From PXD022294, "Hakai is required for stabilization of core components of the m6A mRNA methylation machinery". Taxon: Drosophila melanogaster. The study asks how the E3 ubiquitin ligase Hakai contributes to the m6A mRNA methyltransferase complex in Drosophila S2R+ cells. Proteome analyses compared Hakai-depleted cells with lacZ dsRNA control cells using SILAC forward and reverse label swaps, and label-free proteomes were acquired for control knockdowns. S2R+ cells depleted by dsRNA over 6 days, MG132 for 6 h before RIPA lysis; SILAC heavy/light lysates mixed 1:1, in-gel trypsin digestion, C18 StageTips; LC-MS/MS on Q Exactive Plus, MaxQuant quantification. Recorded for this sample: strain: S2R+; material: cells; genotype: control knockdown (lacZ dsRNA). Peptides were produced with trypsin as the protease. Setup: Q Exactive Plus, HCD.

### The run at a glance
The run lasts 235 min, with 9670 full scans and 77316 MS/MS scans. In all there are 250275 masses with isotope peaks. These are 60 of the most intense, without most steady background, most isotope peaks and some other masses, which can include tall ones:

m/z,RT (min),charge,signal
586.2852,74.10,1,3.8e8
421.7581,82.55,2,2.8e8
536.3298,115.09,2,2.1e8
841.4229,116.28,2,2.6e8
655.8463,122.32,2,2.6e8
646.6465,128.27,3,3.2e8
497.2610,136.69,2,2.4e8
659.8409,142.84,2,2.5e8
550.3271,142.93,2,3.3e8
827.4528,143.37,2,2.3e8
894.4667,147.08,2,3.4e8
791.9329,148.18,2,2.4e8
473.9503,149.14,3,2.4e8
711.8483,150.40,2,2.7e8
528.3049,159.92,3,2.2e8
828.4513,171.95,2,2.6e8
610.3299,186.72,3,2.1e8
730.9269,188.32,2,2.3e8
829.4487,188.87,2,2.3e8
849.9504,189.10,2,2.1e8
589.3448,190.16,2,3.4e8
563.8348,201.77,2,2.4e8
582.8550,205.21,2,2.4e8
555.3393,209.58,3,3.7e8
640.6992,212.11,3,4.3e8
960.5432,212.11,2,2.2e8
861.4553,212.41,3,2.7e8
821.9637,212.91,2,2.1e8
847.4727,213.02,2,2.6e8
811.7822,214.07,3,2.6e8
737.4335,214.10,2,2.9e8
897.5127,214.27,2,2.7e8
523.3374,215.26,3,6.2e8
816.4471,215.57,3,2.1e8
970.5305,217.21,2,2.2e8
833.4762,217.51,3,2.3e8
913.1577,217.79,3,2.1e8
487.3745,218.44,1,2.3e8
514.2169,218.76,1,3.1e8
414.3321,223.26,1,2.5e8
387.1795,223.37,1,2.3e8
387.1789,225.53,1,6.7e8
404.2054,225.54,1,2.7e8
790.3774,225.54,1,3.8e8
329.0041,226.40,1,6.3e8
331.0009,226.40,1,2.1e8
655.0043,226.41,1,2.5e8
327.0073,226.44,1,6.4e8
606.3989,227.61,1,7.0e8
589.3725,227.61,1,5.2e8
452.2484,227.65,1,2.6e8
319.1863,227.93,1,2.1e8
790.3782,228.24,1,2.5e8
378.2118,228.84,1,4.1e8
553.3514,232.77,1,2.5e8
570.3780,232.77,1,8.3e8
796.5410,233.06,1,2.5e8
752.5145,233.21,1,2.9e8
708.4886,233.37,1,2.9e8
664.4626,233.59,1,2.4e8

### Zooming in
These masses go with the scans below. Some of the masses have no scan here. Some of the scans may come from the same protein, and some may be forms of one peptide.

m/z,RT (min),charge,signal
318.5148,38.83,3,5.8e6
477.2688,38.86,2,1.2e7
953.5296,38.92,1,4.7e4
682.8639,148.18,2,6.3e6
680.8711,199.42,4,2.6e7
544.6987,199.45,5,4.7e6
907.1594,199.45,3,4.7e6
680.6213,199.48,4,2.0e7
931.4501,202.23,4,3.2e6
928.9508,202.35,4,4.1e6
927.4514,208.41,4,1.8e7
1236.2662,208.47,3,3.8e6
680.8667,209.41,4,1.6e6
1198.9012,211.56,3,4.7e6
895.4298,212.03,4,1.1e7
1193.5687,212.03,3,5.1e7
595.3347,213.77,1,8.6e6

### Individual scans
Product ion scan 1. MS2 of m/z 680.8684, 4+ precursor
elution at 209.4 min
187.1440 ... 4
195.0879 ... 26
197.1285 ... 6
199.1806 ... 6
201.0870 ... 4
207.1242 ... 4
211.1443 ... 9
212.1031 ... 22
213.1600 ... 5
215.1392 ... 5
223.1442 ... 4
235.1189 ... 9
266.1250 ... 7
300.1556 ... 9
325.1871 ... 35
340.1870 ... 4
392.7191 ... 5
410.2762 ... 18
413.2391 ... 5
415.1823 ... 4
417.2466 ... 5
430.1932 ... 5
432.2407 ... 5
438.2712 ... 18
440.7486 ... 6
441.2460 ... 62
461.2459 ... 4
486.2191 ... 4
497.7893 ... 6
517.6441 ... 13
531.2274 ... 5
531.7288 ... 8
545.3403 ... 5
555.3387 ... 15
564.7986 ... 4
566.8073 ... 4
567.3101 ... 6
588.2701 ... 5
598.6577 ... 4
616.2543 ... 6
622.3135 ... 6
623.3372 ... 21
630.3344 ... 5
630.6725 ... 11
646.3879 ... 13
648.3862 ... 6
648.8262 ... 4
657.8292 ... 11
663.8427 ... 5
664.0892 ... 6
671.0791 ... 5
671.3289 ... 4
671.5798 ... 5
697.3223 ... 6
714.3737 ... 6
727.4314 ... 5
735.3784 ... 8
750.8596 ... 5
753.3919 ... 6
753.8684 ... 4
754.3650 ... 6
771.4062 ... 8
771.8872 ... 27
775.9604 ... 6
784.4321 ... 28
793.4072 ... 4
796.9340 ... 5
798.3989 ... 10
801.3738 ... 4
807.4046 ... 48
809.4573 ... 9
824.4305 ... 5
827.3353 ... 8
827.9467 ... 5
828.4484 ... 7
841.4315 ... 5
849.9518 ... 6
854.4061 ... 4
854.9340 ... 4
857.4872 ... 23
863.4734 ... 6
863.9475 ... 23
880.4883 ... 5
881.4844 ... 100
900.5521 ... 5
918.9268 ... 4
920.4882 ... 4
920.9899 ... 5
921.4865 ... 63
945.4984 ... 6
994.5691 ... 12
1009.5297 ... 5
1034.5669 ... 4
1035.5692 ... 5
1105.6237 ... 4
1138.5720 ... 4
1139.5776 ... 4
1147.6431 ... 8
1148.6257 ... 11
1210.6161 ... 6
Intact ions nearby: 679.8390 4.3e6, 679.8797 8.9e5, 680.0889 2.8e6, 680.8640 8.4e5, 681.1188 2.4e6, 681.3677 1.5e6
Fragment assignments:
- 300.1556: int(IDA)
- 392.7191: y7++
- 413.2391: int(LIDA)
- 415.1823: int(DALD)
- 430.1932: b4
- 432.2407: y8-H2O++
- 441.2460: y8++
- 497.7893: y9++
- 564.7986: b11++
- 616.2543: b6
- 622.3135: b12++
- 648.8262: b13-H2O++
- 657.8292: b13++
- 714.3737: b14++
- 771.8872: b15++
- 784.4321: y7
- 796.9340: y15++
- 798.3989: b16-H2O++
- 801.3738: b8
- 807.4046: b16++
- 854.9340: b17-H2O++
- 863.4734: y8-H2O
- 863.9475: b17++
- 881.4844: y8
- 920.4882: b18++
- 920.9899: b18++ 13C
- 994.5691: y9
Potential peptides:
1. KEGN[Deamidated]ADGKTLIDALDAILPPARPTDK 85%
2. other 15%
Protein: Elongation factor 1-alpha 1 (eEF1alpha1, P08736)

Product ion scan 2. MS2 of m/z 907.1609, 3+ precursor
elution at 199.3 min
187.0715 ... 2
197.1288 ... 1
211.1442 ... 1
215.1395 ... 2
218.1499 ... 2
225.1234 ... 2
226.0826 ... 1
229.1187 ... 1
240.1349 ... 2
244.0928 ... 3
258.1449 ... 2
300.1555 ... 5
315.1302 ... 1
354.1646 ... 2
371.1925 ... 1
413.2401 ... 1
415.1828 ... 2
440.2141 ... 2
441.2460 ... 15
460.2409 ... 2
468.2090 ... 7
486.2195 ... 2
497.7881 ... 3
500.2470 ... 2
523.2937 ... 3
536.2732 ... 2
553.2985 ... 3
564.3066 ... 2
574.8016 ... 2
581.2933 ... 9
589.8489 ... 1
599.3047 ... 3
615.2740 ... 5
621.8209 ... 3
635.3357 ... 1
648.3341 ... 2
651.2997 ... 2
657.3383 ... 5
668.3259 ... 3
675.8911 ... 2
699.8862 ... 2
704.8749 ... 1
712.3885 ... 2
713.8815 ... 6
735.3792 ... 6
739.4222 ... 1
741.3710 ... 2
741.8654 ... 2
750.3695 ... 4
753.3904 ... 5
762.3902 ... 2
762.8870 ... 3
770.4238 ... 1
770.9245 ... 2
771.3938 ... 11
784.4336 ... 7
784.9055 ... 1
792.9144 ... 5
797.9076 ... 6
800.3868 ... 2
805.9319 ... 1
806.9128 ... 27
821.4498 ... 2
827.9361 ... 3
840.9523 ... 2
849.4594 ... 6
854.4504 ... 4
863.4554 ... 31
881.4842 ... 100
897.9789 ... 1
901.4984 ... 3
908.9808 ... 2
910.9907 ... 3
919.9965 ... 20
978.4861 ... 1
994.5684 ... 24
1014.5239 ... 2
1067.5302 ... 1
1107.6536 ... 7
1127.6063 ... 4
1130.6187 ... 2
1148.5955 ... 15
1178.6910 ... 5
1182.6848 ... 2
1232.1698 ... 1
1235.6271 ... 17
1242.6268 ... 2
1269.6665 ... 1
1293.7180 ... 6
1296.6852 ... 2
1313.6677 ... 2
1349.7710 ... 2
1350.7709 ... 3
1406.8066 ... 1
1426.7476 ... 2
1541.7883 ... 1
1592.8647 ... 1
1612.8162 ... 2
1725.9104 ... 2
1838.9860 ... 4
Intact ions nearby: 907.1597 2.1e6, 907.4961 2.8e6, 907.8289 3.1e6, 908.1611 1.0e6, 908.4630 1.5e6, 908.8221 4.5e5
Compared with scan 1, this peptide measures about 0.98 Da lighter. The peaks in common include scan 1's y7, y8, y8++, y9 and y9++. Shifted by that mass, divided by the ion's charge: scan 1's b6 to 615.2740, b8 to 800.3868, b11++ to 564.3066, b12++ to 621.8209, b13++ to 657.3383.
Fragment assignments:
- 187.0715: int(EG)
- 197.1288: int(TL-H2O)
- 211.1442: int(LP)
- 215.1395: int(TL)
- 229.1187: int(ID)
- 240.1349: b2-H2O
- 244.0928: int(ADG)
- 258.1449: b2
- 300.1555: int(IDA)
- 371.1925: int(ALDA)
- 413.2401: int(LIDA)
- 415.1828: int(DALD)
- 441.2460: y8++
- 460.2409: y4
- 497.7881: y9++
- 500.2470: b5
- 564.3066: b11++
- 589.8489: y11++
- 615.2740: b6
- 621.8209: b12++
- 648.3341: b13-H2O++
- 657.3383: b13++
- 704.8749: b14-H2O++
- 713.8815: b14++
- 739.4222: y14++
- 762.3902: b15-H2O++
- 762.8870: b15-NH3++
- 771.3938: b15++
- 784.4336: y7
- 797.9076: b16-H2O++
- 800.3868: b8
- 806.9128: b16++
- 821.4498: y24+++
- 854.4504: b17-H2O++
- 863.4554: b17++
- 881.4842: y8
- 910.9907: b18-H2O++
- 919.9965: b18++
- 994.5684: y9
- 1014.5239: b10
- 1107.6536: y10
- 1127.6063: b11
- 1130.6187: b22++
- 1178.6910: y11
- 1242.6268: b12
- 1293.7180: y12
- 1313.6677: b13
- 1406.8066: y13
- 1426.7476: b14
- 1541.7883: b15
- 1592.8647: y15
- 1612.8162: b16
- 1725.9104: b17
- 1838.9860: b18
Potential peptides:
1. KEGNADGKTLIDALDAILPPARPTDK 99%
Protein: Elongation factor 1-alpha 1 (eEF1alpha1, P08736)

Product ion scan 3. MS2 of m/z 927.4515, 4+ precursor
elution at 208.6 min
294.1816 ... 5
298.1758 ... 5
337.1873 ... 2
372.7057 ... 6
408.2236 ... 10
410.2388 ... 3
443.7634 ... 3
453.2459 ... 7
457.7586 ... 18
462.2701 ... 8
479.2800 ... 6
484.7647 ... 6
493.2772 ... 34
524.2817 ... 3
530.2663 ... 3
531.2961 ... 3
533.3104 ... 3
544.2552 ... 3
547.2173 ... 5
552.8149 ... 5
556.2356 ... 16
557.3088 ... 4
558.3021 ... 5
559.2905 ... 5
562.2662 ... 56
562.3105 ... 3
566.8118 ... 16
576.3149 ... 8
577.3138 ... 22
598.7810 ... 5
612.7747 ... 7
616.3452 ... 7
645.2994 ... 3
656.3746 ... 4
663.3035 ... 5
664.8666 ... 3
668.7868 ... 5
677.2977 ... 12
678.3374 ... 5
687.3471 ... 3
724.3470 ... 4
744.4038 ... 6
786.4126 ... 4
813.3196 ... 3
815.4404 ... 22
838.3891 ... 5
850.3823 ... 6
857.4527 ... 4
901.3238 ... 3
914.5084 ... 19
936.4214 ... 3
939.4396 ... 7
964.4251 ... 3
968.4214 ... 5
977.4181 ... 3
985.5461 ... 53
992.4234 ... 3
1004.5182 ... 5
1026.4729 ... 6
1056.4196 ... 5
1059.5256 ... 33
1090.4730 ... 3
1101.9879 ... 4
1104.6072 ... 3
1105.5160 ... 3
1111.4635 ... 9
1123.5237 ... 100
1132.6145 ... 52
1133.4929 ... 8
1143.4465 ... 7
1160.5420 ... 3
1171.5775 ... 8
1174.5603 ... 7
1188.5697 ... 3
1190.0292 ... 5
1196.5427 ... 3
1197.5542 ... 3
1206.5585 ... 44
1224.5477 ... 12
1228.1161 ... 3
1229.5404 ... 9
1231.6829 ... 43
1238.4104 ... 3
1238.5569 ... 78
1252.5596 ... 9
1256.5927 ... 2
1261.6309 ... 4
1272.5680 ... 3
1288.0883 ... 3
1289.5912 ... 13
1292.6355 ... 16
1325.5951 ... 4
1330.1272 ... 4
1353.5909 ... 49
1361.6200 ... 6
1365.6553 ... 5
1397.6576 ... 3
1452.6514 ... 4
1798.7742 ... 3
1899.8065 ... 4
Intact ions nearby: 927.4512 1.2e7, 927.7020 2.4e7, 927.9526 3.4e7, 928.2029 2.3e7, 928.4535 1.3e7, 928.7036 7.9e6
Fragment assignments:
- 294.1816: y2
- 298.1758: int(PIS)
- 337.1873: b6++
- 372.7057: b7++
- 408.2236: b8++
- 410.2388: int(PAAVA)
- 457.7586: b9++
- 462.2701: b4
- 484.7647: b10-NH3++
- 493.2772: b10++
- 530.2663: y9-CH4SO++
- 547.2173: int(PSTNM[Oxidation])
- 557.3088: int(PAAVAF)
- 558.3021: b5-H2O
- 559.2905: b5-NH3
- 562.2662: y9++
- 566.8118: b11++
- 576.3149: b5
- 577.3138: y4
- 616.3452: b12++
- 664.8666: b13++
- 678.3374: int(PISGWH)
- 724.3470: y5
- 744.4038: b7
- 815.4404: b8
- 838.3891: y6
- 914.5084: b9
- 936.4214: y16-CH4SO++
- 939.4396: y7
- 968.4214: y16++
- 985.5461: b10
- 1026.4729: y8
- 1059.5256: y9-CH4SO
- 1105.5160: y9-H2O
- 1123.5237: y9
- 1132.6145: b11
- 1133.4929: y19++
- 1171.5775: b22++
- 1188.5697: y10-CH4SO
- 1190.0292: y20++
- 1206.5585: y21-CH4SO++
- 1228.1161: b23++
- 1229.5404: y21-H2O++
- 1231.6829: b12
- 1238.5569: y21++
- 1252.5596: y10
- 1288.0883: y22++
- 1292.6355: b24++
- 1361.6200: y23++
- 1365.6553: y11
- 1798.7742: y15
Potential peptides:
1. KIGYNPAAVAFVPISGWHGDNM[Oxidation]LEPSTNM[Oxidation]PWFK 99%
Protein: Elongation factor 1-alpha 1 (eEF1alpha1, P08736)

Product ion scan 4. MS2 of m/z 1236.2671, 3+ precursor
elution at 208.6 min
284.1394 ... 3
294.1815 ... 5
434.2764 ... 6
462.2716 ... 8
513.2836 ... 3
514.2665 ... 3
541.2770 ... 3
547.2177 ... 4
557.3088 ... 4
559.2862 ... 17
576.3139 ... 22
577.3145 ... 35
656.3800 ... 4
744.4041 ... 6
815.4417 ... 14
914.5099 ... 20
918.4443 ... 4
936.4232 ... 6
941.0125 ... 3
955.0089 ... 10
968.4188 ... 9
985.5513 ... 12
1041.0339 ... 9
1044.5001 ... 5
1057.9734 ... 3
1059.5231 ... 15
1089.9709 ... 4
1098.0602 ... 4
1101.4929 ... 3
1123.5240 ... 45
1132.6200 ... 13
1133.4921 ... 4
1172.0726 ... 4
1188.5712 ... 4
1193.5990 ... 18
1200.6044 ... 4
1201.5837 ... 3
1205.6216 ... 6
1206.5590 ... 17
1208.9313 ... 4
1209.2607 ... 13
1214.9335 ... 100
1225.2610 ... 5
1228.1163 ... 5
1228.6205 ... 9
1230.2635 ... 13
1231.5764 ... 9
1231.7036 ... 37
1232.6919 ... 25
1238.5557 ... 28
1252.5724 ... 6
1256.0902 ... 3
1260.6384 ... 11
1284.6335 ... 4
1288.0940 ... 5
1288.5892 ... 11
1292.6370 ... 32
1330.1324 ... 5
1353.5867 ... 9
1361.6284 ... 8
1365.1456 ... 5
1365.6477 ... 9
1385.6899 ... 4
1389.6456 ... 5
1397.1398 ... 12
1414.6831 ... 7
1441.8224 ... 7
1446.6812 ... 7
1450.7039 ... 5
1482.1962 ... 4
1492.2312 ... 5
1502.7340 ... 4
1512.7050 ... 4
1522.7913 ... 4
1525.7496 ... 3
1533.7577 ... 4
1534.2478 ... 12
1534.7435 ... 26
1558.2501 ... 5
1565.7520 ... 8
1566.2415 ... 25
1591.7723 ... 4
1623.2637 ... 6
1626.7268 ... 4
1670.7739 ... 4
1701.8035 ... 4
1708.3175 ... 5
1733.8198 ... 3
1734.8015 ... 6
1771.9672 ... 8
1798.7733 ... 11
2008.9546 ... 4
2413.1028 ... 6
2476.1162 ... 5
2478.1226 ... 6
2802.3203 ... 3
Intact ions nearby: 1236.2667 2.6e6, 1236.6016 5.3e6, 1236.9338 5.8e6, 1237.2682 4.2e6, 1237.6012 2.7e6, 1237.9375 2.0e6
The same neutral mass as scan 3, in a different charge state and at about the same time. The peaks in common include scan 3's y10, y11, y15, y16++, y19++, y21++, y22++ and y23++.
Fragment assignments:
- 284.1394: int(PW)
- 294.1815: y2
- 434.2764: a4
- 462.2716: b4
- 541.2770: int(PISGW)
- 547.2177: int(PSTNM[Oxidation])
- 557.3088: int(PAAVAF)
- 559.2862: b5-NH3
- 576.3139: b5
- 577.3145: y4
- 744.4041: b7
- 815.4417: b8
- 914.5099: b9
- 936.4232: y16-CH4SO++
- 955.0089: b18++
- 968.4188: y16++
- 985.5513: b10
- 1041.0339: b20++
- 1057.9734: y18-CH4SO++
- 1059.5231: y9-CH4SO
- 1089.9709: y18++
- 1098.0602: b21++
- 1101.4929: y19-CH4SO++
- 1123.5240: y9
- 1132.6200: b11
- 1133.4921: y19++
- 1188.5712: y10-CH4SO
- 1206.5590: y21-CH4SO++
- 1214.9335: precursor-CH4SO+++
- 1228.1163: b23++
- 1228.6205: b23++ 13C
- 1230.2635: precursor-H2O+++
- 1238.5557: y21++
- 1252.5724: y10
- 1256.0902: y22-CH4SO++
- 1288.0940: y22++
- 1288.5892: y22++ 13C
- 1292.6370: b24++
- 1361.6284: y23++
- 1365.1456: y24-CH4SO++
- 1365.6477: y11
- 1397.1398: y24++
- 1414.6831: y25-CH4SO++
- 1441.8224: b14
- 1446.6812: y25++
- 1482.1962: y26++
- 1492.2312: b28++
- 1534.2478: y28-CH4SO++
- 1534.7435: y28-CH4SO++ 13C
- 1565.7520: b29++
- 1566.2415: y28++
- 1623.2637: y29++
- 1626.7268: y13
- 1771.9672: b17
- 1798.7733: y15
- 2476.1162: y21
Potential peptides:
1. KIGYNPAAVAFVPISGWHGDNM[Oxidation]LEPSTNM[Oxidation]PWFK 99%
Protein: Elongation factor 1-alpha 1 (eEF1alpha1, P08736)

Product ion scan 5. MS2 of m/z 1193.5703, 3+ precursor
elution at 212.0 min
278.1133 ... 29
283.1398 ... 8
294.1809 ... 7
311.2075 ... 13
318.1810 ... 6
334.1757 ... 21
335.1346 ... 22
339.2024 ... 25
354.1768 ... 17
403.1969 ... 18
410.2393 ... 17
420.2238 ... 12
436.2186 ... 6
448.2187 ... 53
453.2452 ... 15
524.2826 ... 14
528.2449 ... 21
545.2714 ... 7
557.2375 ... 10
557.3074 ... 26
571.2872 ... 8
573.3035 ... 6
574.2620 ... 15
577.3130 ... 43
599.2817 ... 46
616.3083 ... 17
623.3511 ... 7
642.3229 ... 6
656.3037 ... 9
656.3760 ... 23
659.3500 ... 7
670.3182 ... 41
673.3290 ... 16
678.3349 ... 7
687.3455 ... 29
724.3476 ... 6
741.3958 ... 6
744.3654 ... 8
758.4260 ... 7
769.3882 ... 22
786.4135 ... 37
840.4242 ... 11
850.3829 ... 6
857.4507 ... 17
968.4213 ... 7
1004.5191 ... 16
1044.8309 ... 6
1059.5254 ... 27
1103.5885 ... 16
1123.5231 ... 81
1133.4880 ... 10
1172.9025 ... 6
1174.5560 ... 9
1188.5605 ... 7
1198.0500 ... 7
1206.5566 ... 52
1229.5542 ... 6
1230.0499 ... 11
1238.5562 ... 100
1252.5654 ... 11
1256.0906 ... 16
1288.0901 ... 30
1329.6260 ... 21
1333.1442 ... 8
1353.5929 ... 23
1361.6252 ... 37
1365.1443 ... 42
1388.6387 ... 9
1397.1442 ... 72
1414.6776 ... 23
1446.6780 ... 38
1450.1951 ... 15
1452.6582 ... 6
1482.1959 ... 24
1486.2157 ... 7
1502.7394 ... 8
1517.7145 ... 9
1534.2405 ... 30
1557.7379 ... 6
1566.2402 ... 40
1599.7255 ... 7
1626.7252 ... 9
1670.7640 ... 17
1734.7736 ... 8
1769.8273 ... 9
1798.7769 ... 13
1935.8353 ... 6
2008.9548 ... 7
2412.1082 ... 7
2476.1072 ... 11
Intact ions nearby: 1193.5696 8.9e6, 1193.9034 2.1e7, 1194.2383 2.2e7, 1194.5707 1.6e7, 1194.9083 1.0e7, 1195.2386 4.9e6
Relative to scan 3, the neutral mass is about 128.09 Da lighter. Shared peaks include that scan's y9, y10, y15, y16++, y19++, y21++, y22++ and y23++. Shifted by that mass: that scan's b4 to 334.1757 (b3 here), b5 to 448.2187 (b4 here), b7 to 616.3083 (b6 here), b8 to 687.3455 (b7 here), b9 to 786.4135 (b8 here).
Fragment assignments:
- 278.1133: int(YN)
- 283.1398: int(NPA)
- 294.1809: y2
- 318.1810: int(VAF)
- 334.1757: b3
- 335.1346: int(GYN)
- 339.2024: int(PAAV)
- 354.1768: int(NPAA)
- 410.2393: int(PAAVA)
- 420.2238: a4
- 448.2187: b4
- 528.2449: b5-NH3
- 545.2714: b5
- 557.3074: int(PAAVAF)
- 577.3130: y4
- 599.2817: b6-NH3
- 616.3083: b6
- 659.3500: a7
- 670.3182: b7-NH3
- 678.3349: int(PISGWH)
- 687.3455: b7
- 724.3476: y5
- 769.3882: b8-NH3
- 786.4135: b8
- 840.4242: b9-NH3
- 857.4507: b9
- 968.4213: y16++
- 1004.5191: b10
- 1059.5254: y9-CH4SO
- 1103.5885: b11
- 1123.5231: y9
- 1133.4880: y19++
- 1188.5605: y10-CH4SO
- 1206.5566: y21-CH4SO++
- 1229.5542: y21-H2O++
- 1230.0499: y21-NH3++
- 1238.5562: y21++
- 1252.5654: y10
- 1256.0906: y22-CH4SO++
- 1288.0901: y22++
- 1329.6260: y23-CH4SO++
- 1361.6252: y23++
- 1365.1443: y24-CH4SO++
- 1388.6387: y24-NH3++
- 1397.1442: y24++
- 1414.6776: y25-CH4SO++
- 1446.6780: y25++
- 1450.1951: y26-CH4SO++
- 1482.1959: y26++
- 1517.7145: y27++
- 1534.2405: y28-CH4SO++
- 1557.7379: y28-NH3++
- 1566.2402: y28++
- 1626.7252: y13
- 1734.7736: y15-CH4SO
- 1798.7769: y15
- 1935.8353: y16
- 2412.1082: y21-CH4SO
- 2476.1072: y21
Potential peptides:
1. IGYNPAAVAFVPISGWHGDNM[Oxidation]LEPSTNM[Oxidation]PWFK 99%
Protein: Elongation factor 1-alpha 1 (eEF1alpha1, P08736)

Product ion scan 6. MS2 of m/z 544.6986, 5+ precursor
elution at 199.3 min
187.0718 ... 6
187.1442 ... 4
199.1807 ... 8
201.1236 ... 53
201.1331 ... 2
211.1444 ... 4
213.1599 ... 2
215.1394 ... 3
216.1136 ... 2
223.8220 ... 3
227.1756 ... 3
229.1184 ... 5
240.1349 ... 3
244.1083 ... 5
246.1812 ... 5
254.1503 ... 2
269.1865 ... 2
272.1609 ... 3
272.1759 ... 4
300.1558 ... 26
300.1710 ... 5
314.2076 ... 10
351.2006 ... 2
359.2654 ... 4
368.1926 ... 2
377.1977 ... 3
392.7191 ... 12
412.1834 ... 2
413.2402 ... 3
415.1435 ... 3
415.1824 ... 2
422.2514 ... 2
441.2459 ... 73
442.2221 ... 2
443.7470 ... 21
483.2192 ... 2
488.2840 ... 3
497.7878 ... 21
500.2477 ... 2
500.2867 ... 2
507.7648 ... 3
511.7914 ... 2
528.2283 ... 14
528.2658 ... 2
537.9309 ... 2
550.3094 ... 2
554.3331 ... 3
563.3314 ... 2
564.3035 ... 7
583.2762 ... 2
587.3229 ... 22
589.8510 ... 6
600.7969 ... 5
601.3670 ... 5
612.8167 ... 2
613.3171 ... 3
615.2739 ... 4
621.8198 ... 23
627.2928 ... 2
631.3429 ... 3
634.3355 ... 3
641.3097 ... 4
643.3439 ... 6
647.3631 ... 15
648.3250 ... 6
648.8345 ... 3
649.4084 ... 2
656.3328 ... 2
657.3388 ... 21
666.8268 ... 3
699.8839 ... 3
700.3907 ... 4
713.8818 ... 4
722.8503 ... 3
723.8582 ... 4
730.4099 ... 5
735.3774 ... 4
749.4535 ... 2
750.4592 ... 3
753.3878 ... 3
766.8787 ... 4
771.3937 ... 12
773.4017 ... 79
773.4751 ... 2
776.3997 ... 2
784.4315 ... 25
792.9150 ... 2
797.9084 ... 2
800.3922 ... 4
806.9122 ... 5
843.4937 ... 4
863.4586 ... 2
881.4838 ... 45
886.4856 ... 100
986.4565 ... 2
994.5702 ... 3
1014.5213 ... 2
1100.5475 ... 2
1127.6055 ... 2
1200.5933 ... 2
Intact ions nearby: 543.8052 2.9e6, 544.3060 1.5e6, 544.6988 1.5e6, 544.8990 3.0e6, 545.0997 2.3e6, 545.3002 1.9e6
Same neutral mass as scan 2, at another charge and at about the same time. Recurring here: that scan's b16++, b17++, y7, y8, y8++, y9, y9++ and y11++.
Fragment assignments:
- 187.0718: int(EG)
- 187.1442: int(TL-CO)
- 199.1807: int(LI-CO)
- 211.1444: int(LP)
- 215.1394: int(TL)
- 227.1756: int(LI)
- 229.1184: int(ID)
- 240.1349: b2-H2O
- 300.1558: int(IDA)
- 392.7191: y7++
- 412.1834: b4-NH3
- 413.2402: int(LIDA)
- 415.1824: int(DALD)
- 422.2514: int(PPAR)
- 441.2459: y8++
- 483.2192: b5-NH3
- 497.7878: y9++
- 500.2477: b5
- 507.7648: b10++
- 554.3331: y10++
- 564.3035: b11++
- 589.8510: y11++
- 612.8167: b12-H2O++
- 613.3171: b12-H2O++ 13C
- 615.2739: b6
- 621.8198: b12++
- 647.3631: y12++
- 657.3388: b13++
- 713.8818: b14++
- 771.3937: b15++
- 784.4315: y7
- 797.9084: b16-H2O++
- 800.3922: b8
- 806.9122: b16++
- 863.4586: b17++
- 881.4838: y8
- 994.5702: y9
- 1014.5213: b10
- 1127.6055: b11
Potential peptides:
1. KEGNADGKTLIDALDAILPPARPTDK 99%
Protein: Elongation factor 1-alpha 1 (eEF1alpha1, P08736)
Looks chimeric with: SLIWC[Nethylmaleimide]IVK (2+), giving b2 201.1236, y2 246.1812, b3 314.2076, y3 359.2654, b4 500.2867, y4 587.3229, y5 773.4017, y6 886.4856

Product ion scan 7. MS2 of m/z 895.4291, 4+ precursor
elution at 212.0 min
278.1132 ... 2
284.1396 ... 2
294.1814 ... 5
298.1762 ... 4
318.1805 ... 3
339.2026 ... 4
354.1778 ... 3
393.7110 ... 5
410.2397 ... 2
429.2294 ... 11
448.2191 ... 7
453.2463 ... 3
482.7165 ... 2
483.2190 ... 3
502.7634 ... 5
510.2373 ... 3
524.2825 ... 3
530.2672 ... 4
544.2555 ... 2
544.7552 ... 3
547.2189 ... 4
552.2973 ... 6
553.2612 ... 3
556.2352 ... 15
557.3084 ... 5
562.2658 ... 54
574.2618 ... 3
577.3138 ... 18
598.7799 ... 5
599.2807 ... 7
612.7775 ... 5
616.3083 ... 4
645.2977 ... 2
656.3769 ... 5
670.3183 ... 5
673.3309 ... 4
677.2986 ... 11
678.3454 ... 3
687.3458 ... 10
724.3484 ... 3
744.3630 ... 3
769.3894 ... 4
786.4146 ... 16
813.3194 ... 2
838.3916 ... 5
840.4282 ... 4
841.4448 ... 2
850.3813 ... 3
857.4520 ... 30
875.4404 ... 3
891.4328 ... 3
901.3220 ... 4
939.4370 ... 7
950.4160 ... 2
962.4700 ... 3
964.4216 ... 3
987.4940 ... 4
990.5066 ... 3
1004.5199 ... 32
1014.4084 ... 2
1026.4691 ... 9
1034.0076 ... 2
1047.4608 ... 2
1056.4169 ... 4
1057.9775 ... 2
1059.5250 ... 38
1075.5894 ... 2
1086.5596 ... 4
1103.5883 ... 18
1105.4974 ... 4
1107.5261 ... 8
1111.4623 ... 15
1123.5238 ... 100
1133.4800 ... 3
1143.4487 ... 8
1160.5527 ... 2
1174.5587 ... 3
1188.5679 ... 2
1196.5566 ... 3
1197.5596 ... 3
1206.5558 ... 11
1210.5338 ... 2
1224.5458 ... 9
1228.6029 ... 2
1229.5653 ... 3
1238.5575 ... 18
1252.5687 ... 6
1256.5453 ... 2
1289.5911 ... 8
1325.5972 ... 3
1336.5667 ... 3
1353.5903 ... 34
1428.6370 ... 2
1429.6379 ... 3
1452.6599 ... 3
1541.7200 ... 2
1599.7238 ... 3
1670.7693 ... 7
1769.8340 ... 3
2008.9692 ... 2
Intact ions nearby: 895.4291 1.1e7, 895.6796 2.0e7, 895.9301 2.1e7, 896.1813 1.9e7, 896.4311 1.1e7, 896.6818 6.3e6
Same neutral mass as scan 5, at another charge and at about the same time. Shared peaks include that scan's b11, y2, y4, y5, y9, y10, y19++ and y21++.
Fragment assignments:
- 278.1132: int(YN)
- 284.1396: int(PW)
- 294.1814: y2
- 298.1762: int(PIS)
- 318.1805: int(VAF)
- 339.2026: int(PAAV)
- 354.1778: int(NPAA)
- 410.2397: int(PAAVA)
- 448.2191: b4
- 530.2672: y9-CH4SO++
- 547.2189: int(PSTNM[Oxidation])
- 553.2612: y9-H2O++
- 557.3084: int(PAAVAF)
- 562.2658: y9++
- 577.3138: y4
- 599.2807: b6-NH3
- 616.3083: b6
- 670.3183: b7-NH3
- 687.3458: b7
- 724.3484: y5
- 769.3894: b8-NH3
- 786.4146: b8
- 838.3916: y6
- 840.4282: b9-NH3
- 857.4520: b9
- 875.4404: y7-CH4SO
- 939.4370: y7
- 962.4700: y8-CH4SO
- 987.4940: b10-NH3
- 1004.5199: b10
- 1026.4691: y8
- 1034.0076: b20++
- 1059.5250: y9-CH4SO
- 1075.5894: a11
- 1086.5596: b11-NH3
- 1103.5883: b11
- 1107.5261: b21++
- 1123.5238: y9
- 1133.4800: y19++
- 1188.5679: y10-CH4SO
- 1206.5558: y21-CH4SO++
- 1238.5575: y21++
- 1252.5687: y10
- 1541.7200: b29-NH3++
Potential peptides:
1. IGYNPAAVAFVPISGWHGDNM[Oxidation]LEPSTNM[Oxidation]PWFK 99%
Protein: Elongation factor 1-alpha 1 (eEF1alpha1, P08736)

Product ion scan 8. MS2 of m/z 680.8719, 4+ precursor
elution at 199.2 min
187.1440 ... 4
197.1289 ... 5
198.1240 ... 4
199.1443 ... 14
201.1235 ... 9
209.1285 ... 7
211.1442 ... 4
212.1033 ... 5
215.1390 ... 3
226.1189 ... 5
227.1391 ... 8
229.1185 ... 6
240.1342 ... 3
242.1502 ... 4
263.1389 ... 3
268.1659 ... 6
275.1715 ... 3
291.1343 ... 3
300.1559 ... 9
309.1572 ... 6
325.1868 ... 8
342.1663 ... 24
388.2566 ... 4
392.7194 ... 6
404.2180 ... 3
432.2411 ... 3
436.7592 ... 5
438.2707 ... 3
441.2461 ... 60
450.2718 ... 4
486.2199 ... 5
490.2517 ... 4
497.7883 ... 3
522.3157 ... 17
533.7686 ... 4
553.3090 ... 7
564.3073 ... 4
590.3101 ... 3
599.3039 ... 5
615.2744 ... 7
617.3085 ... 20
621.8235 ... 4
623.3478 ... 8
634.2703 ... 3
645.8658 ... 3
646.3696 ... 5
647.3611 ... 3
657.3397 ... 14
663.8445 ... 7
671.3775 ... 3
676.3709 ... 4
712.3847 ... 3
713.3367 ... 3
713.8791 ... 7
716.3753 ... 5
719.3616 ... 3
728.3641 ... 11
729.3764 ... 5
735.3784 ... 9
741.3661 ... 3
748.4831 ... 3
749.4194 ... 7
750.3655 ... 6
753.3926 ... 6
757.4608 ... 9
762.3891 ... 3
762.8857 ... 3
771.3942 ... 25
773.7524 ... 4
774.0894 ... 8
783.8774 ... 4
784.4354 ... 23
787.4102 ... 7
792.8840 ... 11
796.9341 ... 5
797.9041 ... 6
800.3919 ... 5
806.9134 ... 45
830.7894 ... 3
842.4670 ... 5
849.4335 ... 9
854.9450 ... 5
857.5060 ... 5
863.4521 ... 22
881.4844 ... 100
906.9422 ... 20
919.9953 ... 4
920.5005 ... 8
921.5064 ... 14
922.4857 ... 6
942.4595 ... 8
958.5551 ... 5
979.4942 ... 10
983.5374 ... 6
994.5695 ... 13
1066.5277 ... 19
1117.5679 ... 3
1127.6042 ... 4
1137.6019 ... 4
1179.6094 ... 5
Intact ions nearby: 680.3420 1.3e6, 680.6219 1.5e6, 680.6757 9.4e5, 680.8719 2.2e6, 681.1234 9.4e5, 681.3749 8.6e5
Fragment assignments:
- 187.1440: int(TL-CO)
- 197.1289: int(TL-H2O)
- 201.1235: int(ID-CO)
- 211.1442: int(LP)
- 215.1390: int(TL)
- 229.1185: int(ID)
- 240.1342: b2-H2O
- 300.1559: int(IDA)
- 392.7194: y7++
- 432.2411: y8-H2O++
- 441.2461: y8++
- 497.7883: y9++
- 564.3073: b11++
- 615.2744: b6
- 621.8235: b12++
- 647.3611: y12++
- 657.3397: b13++
- 676.3709: precursor-NH3++++
- 713.8791: b14++
- 762.3891: b15-H2O++
- 762.8857: b15-NH3++
- 771.3942: b15++
- 784.4354: y7
- 796.9341: y15++
- 797.9041: b16-H2O++
- 800.3919: b8
- 806.9134: b16++
- 854.9450: b17-NH3++
- 863.4521: b17++
- 881.4844: y8
- 919.9953: b18++
- 920.5005: b18++ 13C
- 994.5695: y9
- 1127.6042: b11
Potential peptides:
1. KEGNADGKTLIDALDAILPPARPTDK isolated at M+1 90%
Protein: Elongation factor 1-alpha 1 (eEF1alpha1, P08736)

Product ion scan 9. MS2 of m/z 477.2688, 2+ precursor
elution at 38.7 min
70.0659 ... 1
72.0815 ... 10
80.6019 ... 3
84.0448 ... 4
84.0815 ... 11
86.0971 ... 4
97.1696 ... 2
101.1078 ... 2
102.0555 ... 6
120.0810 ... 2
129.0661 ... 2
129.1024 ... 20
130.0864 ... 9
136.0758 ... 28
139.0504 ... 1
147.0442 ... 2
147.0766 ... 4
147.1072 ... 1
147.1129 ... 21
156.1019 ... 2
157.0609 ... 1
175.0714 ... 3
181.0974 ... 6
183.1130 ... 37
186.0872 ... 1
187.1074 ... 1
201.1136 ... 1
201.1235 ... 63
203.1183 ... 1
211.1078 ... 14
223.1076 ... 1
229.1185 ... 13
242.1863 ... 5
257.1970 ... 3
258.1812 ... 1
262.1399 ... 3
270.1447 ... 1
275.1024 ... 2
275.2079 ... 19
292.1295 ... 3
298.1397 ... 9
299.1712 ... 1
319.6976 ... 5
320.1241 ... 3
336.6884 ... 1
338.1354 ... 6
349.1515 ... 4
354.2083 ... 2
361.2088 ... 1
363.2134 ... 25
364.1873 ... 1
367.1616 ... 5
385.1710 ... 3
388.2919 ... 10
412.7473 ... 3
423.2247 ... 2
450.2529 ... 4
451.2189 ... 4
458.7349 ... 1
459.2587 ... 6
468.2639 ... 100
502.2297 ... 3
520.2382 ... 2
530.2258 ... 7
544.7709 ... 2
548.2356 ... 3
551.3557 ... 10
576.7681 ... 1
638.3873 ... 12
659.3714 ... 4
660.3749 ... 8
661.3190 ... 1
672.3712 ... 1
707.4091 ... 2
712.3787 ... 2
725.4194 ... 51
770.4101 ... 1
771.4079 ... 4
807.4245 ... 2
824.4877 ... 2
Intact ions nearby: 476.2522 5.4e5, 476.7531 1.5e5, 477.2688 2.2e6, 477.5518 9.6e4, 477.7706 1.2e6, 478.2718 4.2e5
Fragment assignments:
- 72.0815: imm. V
- 84.0448: imm. E-H2O
- 84.0815: imm. K-NH3
- 86.0971: imm. L/I
- 101.1078: imm. K
- 102.0555: a1
- 129.1024: y1-H2O
- 130.0864: y1-NH3
- 136.0758: imm. Y
- 147.0766: int(SS-CO)
- 147.1129: y1
- 157.0609: int(SS-H2O)
- 175.0714: int(SS)
- 187.1074: int(VS)
- 201.1235: a2
- 211.1078: b2-H2O
- 229.1185: b2
- 242.1863: int(IK)
- 257.1970: y2-H2O
- 258.1812: y2-NH3
- 275.2079: y2
- 298.1397: b3-H2O
- 319.6976: y5++
- 320.1241: int(SSY-H2O)
- 338.1354: int(SSY)
- 354.2083: y6-H2O++
- 363.2134: y6++
- 364.1873: int(SYI)
- 385.1710: b4-H2O
- 388.2919: y3
- 412.7473: y7++
- 451.2189: int(SSYI)
- 468.2639: precursor-H2O++
- 548.2356: b5-H2O
- 551.3557: y4
- 638.3873: y5
- 661.3190: b6-H2O
- 707.4091: y6-H2O
- 725.4194: y6
- 807.4245: b7
- 824.4877: y7
Potential peptides:
1. EVSSYIKK 99%
Protein: Elongation factor 1-alpha 1 (eEF1alpha1, P08736) (or a close relative)

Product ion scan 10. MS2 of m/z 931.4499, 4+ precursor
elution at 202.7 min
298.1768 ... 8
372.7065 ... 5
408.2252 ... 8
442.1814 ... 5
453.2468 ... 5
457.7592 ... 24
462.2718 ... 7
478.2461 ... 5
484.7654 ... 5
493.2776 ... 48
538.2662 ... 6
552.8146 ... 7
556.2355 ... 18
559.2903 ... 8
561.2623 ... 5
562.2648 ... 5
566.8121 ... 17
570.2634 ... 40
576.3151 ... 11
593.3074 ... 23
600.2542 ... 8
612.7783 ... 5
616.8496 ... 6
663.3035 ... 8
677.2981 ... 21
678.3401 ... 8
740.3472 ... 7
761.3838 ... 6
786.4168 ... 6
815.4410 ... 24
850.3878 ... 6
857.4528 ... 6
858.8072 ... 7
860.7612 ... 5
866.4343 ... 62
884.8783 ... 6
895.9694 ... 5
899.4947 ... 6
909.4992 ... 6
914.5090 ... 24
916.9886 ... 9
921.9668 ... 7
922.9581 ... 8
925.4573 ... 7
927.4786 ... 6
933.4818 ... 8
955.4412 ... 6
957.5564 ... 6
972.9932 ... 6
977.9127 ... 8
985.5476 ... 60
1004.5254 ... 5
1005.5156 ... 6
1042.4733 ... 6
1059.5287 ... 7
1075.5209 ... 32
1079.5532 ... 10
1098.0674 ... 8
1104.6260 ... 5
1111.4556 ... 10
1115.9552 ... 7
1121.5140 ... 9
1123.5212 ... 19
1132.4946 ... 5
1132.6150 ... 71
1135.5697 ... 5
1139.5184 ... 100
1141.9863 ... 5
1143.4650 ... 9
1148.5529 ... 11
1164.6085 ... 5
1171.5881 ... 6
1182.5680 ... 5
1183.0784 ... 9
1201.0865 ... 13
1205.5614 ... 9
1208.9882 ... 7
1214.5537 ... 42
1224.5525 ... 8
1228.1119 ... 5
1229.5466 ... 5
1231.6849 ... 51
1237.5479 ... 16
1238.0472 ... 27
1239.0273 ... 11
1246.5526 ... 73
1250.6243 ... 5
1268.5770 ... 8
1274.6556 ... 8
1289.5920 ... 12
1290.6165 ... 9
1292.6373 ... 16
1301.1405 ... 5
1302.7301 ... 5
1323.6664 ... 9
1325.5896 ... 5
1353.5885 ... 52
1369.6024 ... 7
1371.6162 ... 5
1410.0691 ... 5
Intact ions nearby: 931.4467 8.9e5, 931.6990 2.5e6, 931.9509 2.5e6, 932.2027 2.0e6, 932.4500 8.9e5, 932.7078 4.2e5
Fragment assignments:
- 298.1768: int(PIS)
- 372.7065: b7++
- 408.2252: b8++
- 457.7592: b9++
- 462.2718: b4
- 484.7654: b10-NH3++
- 493.2776: b10++
- 559.2903: b5-NH3
- 561.2623: y9-H2O++
- 566.8121: b11++
- 570.2634: y9++
- 576.3151: b5
- 678.3401: int(PISGWH)
- 740.3472: y5
- 815.4410: b8
- 914.5090: b9
- 955.4412: y7
- 957.5564: a10
- 985.5476: b10
- 1042.4733: y8
- 1098.0674: b21++
- 1104.6260: a11
- 1121.5140: y9-H2O
- 1132.6150: b11
- 1139.5184: y9
- 1214.5537: y21-CH4SO++
- 1228.1119: b23++
- 1231.6849: b12
- 1237.5479: y21-H2O++
- 1238.0472: y21-NH3++
- 1246.5526: y21++
- 1292.6373: b24++
Potential peptides:
1. KIGYNPAAVAFVPISGWHGDNM[Oxidation]LEPSTNMPW[Dioxidation]FK 20%
2. KIGYNPAAVAFVPISGWHGDNM[Oxidation]LEPSTNM[Dioxidation]PWFK 15%
3. other 65%
Protein: Elongation factor 1-alpha 1 (eEF1alpha1, P08736), if the peptide is right

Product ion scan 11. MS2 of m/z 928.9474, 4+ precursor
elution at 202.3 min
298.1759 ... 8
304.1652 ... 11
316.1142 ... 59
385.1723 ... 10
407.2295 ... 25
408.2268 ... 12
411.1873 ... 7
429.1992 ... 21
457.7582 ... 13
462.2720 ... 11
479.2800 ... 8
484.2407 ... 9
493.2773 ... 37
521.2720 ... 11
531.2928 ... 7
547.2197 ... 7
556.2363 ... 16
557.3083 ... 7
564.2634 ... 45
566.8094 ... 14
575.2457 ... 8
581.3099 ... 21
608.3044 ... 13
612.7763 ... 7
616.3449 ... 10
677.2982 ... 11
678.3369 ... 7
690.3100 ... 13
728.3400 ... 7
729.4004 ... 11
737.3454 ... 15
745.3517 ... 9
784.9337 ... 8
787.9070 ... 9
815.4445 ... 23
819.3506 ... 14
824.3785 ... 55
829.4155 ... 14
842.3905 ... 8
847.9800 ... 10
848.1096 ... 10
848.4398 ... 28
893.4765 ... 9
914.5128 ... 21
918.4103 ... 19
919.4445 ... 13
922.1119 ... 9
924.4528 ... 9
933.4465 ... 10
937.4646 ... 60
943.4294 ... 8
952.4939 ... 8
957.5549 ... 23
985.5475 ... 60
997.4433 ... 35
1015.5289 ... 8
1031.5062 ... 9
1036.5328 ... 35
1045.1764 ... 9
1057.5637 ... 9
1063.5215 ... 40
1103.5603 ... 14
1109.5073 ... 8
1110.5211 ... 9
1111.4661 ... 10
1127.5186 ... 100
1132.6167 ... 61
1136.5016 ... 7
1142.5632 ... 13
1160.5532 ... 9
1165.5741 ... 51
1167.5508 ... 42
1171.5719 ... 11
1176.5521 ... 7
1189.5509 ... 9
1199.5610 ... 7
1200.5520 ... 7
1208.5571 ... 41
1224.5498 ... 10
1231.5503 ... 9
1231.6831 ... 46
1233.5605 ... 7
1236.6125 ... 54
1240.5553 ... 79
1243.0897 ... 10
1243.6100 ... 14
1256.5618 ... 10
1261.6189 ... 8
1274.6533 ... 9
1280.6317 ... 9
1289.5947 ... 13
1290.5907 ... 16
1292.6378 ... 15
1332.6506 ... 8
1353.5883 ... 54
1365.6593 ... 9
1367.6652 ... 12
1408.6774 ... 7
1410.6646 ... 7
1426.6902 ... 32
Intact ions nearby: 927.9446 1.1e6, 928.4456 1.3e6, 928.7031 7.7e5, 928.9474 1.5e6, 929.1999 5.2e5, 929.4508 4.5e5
Fragment assignments:
- 298.1759: int(PIS)
- 408.2268: b8++
- 457.7582: b9++
- 462.2720: b4
- 493.2773: b10++
- 557.3083: int(PAAVAF)
- 566.8094: b11++
- 616.3449: b12++
- 678.3369: int(PISGWH)
- 784.9337: b16-NH3++
- 815.4445: b8
- 914.5128: b9
- 924.4528: precursor-H2O++++
- 957.5549: a10
- 985.5475: b10
- 1132.6167: b11
- 1171.5719: b22++
- 1189.5509: b32+++
- 1231.6831: b12
- 1240.5553: y10-H2O
Potential peptides:
1. KIGYNPAAVAFVPISGWHGDNM[Oxidation]LEPSTNMPWFK and a sodium ion in place of a proton (+21.982 Da), position not fixed by the fragments 30%
2. KIGYNPAAVAFVPISGW[Oxidation]HGDNMLEPSTNMPWFK plus a sodium ion in place of a proton (+21.982 Da), site not determined 5%
3. other 65%
Protein: Elongation factor 1-alpha 1 (eEF1alpha1, P08736), if the peptide is right

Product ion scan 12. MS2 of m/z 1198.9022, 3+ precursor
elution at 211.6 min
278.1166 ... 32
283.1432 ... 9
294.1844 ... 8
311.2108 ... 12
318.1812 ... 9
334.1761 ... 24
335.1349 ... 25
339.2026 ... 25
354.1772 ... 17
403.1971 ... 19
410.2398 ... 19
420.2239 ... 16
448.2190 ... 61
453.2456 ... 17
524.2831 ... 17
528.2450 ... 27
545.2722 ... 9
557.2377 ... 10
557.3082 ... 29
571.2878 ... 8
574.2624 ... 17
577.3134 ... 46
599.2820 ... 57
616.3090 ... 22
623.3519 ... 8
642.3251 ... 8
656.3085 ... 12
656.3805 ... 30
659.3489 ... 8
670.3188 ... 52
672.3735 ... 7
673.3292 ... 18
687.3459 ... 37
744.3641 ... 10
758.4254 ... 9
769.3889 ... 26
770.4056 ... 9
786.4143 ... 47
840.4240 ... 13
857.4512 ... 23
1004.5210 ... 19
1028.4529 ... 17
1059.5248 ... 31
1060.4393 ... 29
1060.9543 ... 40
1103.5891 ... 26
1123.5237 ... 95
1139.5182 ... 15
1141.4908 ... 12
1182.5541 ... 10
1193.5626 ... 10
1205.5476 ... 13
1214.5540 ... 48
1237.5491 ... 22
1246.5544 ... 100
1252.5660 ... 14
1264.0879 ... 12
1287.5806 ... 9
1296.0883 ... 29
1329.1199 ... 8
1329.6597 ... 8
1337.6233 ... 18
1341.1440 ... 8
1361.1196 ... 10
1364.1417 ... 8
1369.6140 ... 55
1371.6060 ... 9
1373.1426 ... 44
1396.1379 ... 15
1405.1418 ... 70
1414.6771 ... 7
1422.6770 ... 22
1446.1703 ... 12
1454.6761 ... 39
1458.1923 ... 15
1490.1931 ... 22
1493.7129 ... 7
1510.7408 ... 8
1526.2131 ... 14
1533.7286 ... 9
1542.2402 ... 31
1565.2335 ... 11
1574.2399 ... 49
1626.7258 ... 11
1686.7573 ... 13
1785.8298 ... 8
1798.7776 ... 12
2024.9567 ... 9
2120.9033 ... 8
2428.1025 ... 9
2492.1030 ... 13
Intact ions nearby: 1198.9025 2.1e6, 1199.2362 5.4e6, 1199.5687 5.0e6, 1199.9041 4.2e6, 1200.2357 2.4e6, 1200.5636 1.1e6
Fragment assignments:
- 294.1844: y2
- 318.1812: int(VAF)
- 334.1761: b3
- 335.1349: int(GYN)
- 339.2026: int(PAAV)
- 354.1772: int(NPAA)
- 410.2398: int(PAAVA)
- 420.2239: a4
- 448.2190: b4
- 528.2450: b5-NH3
- 545.2722: b5
- 557.3082: int(PAAVAF)
- 577.3134: y4
- 599.2820: b6-NH3
- 616.3090: b6
- 659.3489: a7
- 670.3188: b7-NH3
- 687.3459: b7
- 769.3889: b8-NH3
- 786.4143: b8
- 840.4240: b9-NH3
- 857.4512: b9
- 1004.5210: b10
- 1059.5248: y9-CH4SO
- 1060.9543: y17-NH3++
- 1103.5891: b11
- 1123.5237: y9
- 1141.4908: y19++
- 1214.5540: y21-CH4SO++
- 1237.5491: y21-H2O++
- 1246.5544: y21++
- 1252.5660: y10
- 1264.0879: y22-CH4SO++
- 1287.5806: y22-NH3++
- 1296.0883: y22++
- 1337.6233: y23-CH4SO++
- 1361.1196: y23-NH3++
- 1369.6140: y23++
- 1373.1426: y24-CH4SO++
- 1396.1379: y24-H2O++
- 1405.1418: y24++
- 1422.6770: y25-CH4SO++
- 1446.1703: y25-NH3++
- 1454.6761: y25++
- 1458.1923: y26-CH4SO++
- 1490.1931: y26++
- 1542.2402: y28-CH4SO++
- 1565.2335: y28-H2O++
- 1574.2399: y28++
- 2428.1025: y21-CH4SO
- 2492.1030: y21
Potential peptides:
1. IGYNPAAVAFVPISGW[Dioxidation]HGDNMLEPSTNM[Oxidation]PWFK 20%
2. IGYNPAAVAFVPISGWHGDNM[Dioxidation]LEPSTNM[Oxidation]PWFK 15%
3. other 65%
Protein: Elongation factor 1-alpha 1 (eEF1alpha1, P08736), if the peptide is right

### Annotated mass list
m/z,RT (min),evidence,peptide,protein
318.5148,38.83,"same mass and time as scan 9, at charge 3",EVSSYIKK,eEF1alpha1 (or a close relative)
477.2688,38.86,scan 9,EVSSYIKK,eEF1alpha1 (or a close relative)
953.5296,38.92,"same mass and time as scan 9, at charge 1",EVSSYIKK,eEF1alpha1 (or a close relative)
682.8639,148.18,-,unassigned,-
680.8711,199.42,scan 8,KEGNADGKTLIDALDAILPPARPTDK isolated at M+1,eEF1alpha1
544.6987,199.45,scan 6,KEGNADGKTLIDALDAILPPARPTDK,eEF1alpha1
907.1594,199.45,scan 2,KEGNADGKTLIDALDAILPPARPTDK,eEF1alpha1
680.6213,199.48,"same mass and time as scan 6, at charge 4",KEGNADGKTLIDALDAILPPARPTDK,eEF1alpha1
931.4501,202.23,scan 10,KIGYNPAAVAFVPISGWHGDNM[Oxidation]LEPSTNMPW[Dioxidation]FK (only a guess),"eEF1alpha1, if the peptide is right"
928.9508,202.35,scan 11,"KIGYNPAAVAFVPISGWHGDNM[Oxidation]LEPSTNMPWFK and a sodium ion in place of a proton (+21.982 Da), position not fixed by the fragments (only a guess)","eEF1alpha1, if the peptide is right"
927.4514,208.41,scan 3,KIGYNPAAVAFVPISGWHGDNM[Oxidation]LEPSTNM[Oxidation]PWFK,eEF1alpha1
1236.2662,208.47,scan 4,KIGYNPAAVAFVPISGWHGDNM[Oxidation]LEPSTNM[Oxidation]PWFK,eEF1alpha1
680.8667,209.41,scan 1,KEGN[Deamidated]ADGKTLIDALDAILPPARPTDK,eEF1alpha1
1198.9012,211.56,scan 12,IGYNPAAVAFVPISGW[Dioxidation]HGDNMLEPSTNM[Oxidation]PWFK (only a guess),"eEF1alpha1, if the peptide is right"
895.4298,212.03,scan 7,IGYNPAAVAFVPISGWHGDNM[Oxidation]LEPSTNM[Oxidation]PWFK,eEF1alpha1
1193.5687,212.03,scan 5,IGYNPAAVAFVPISGWHGDNM[Oxidation]LEPSTNM[Oxidation]PWFK,eEF1alpha1
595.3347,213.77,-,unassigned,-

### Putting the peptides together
- Scans 1, 2, 3, 4, 5, 6, 7, 8 and 9: 4 peptides of Elongation factor 1-alpha 1 (eEF1alpha1, P08736). These scans cover residues 173-212 and 219-244 of its 463 residues. 1 of the peptides could also come from a close relative. Scans 10, 11 and 12 may belong here too.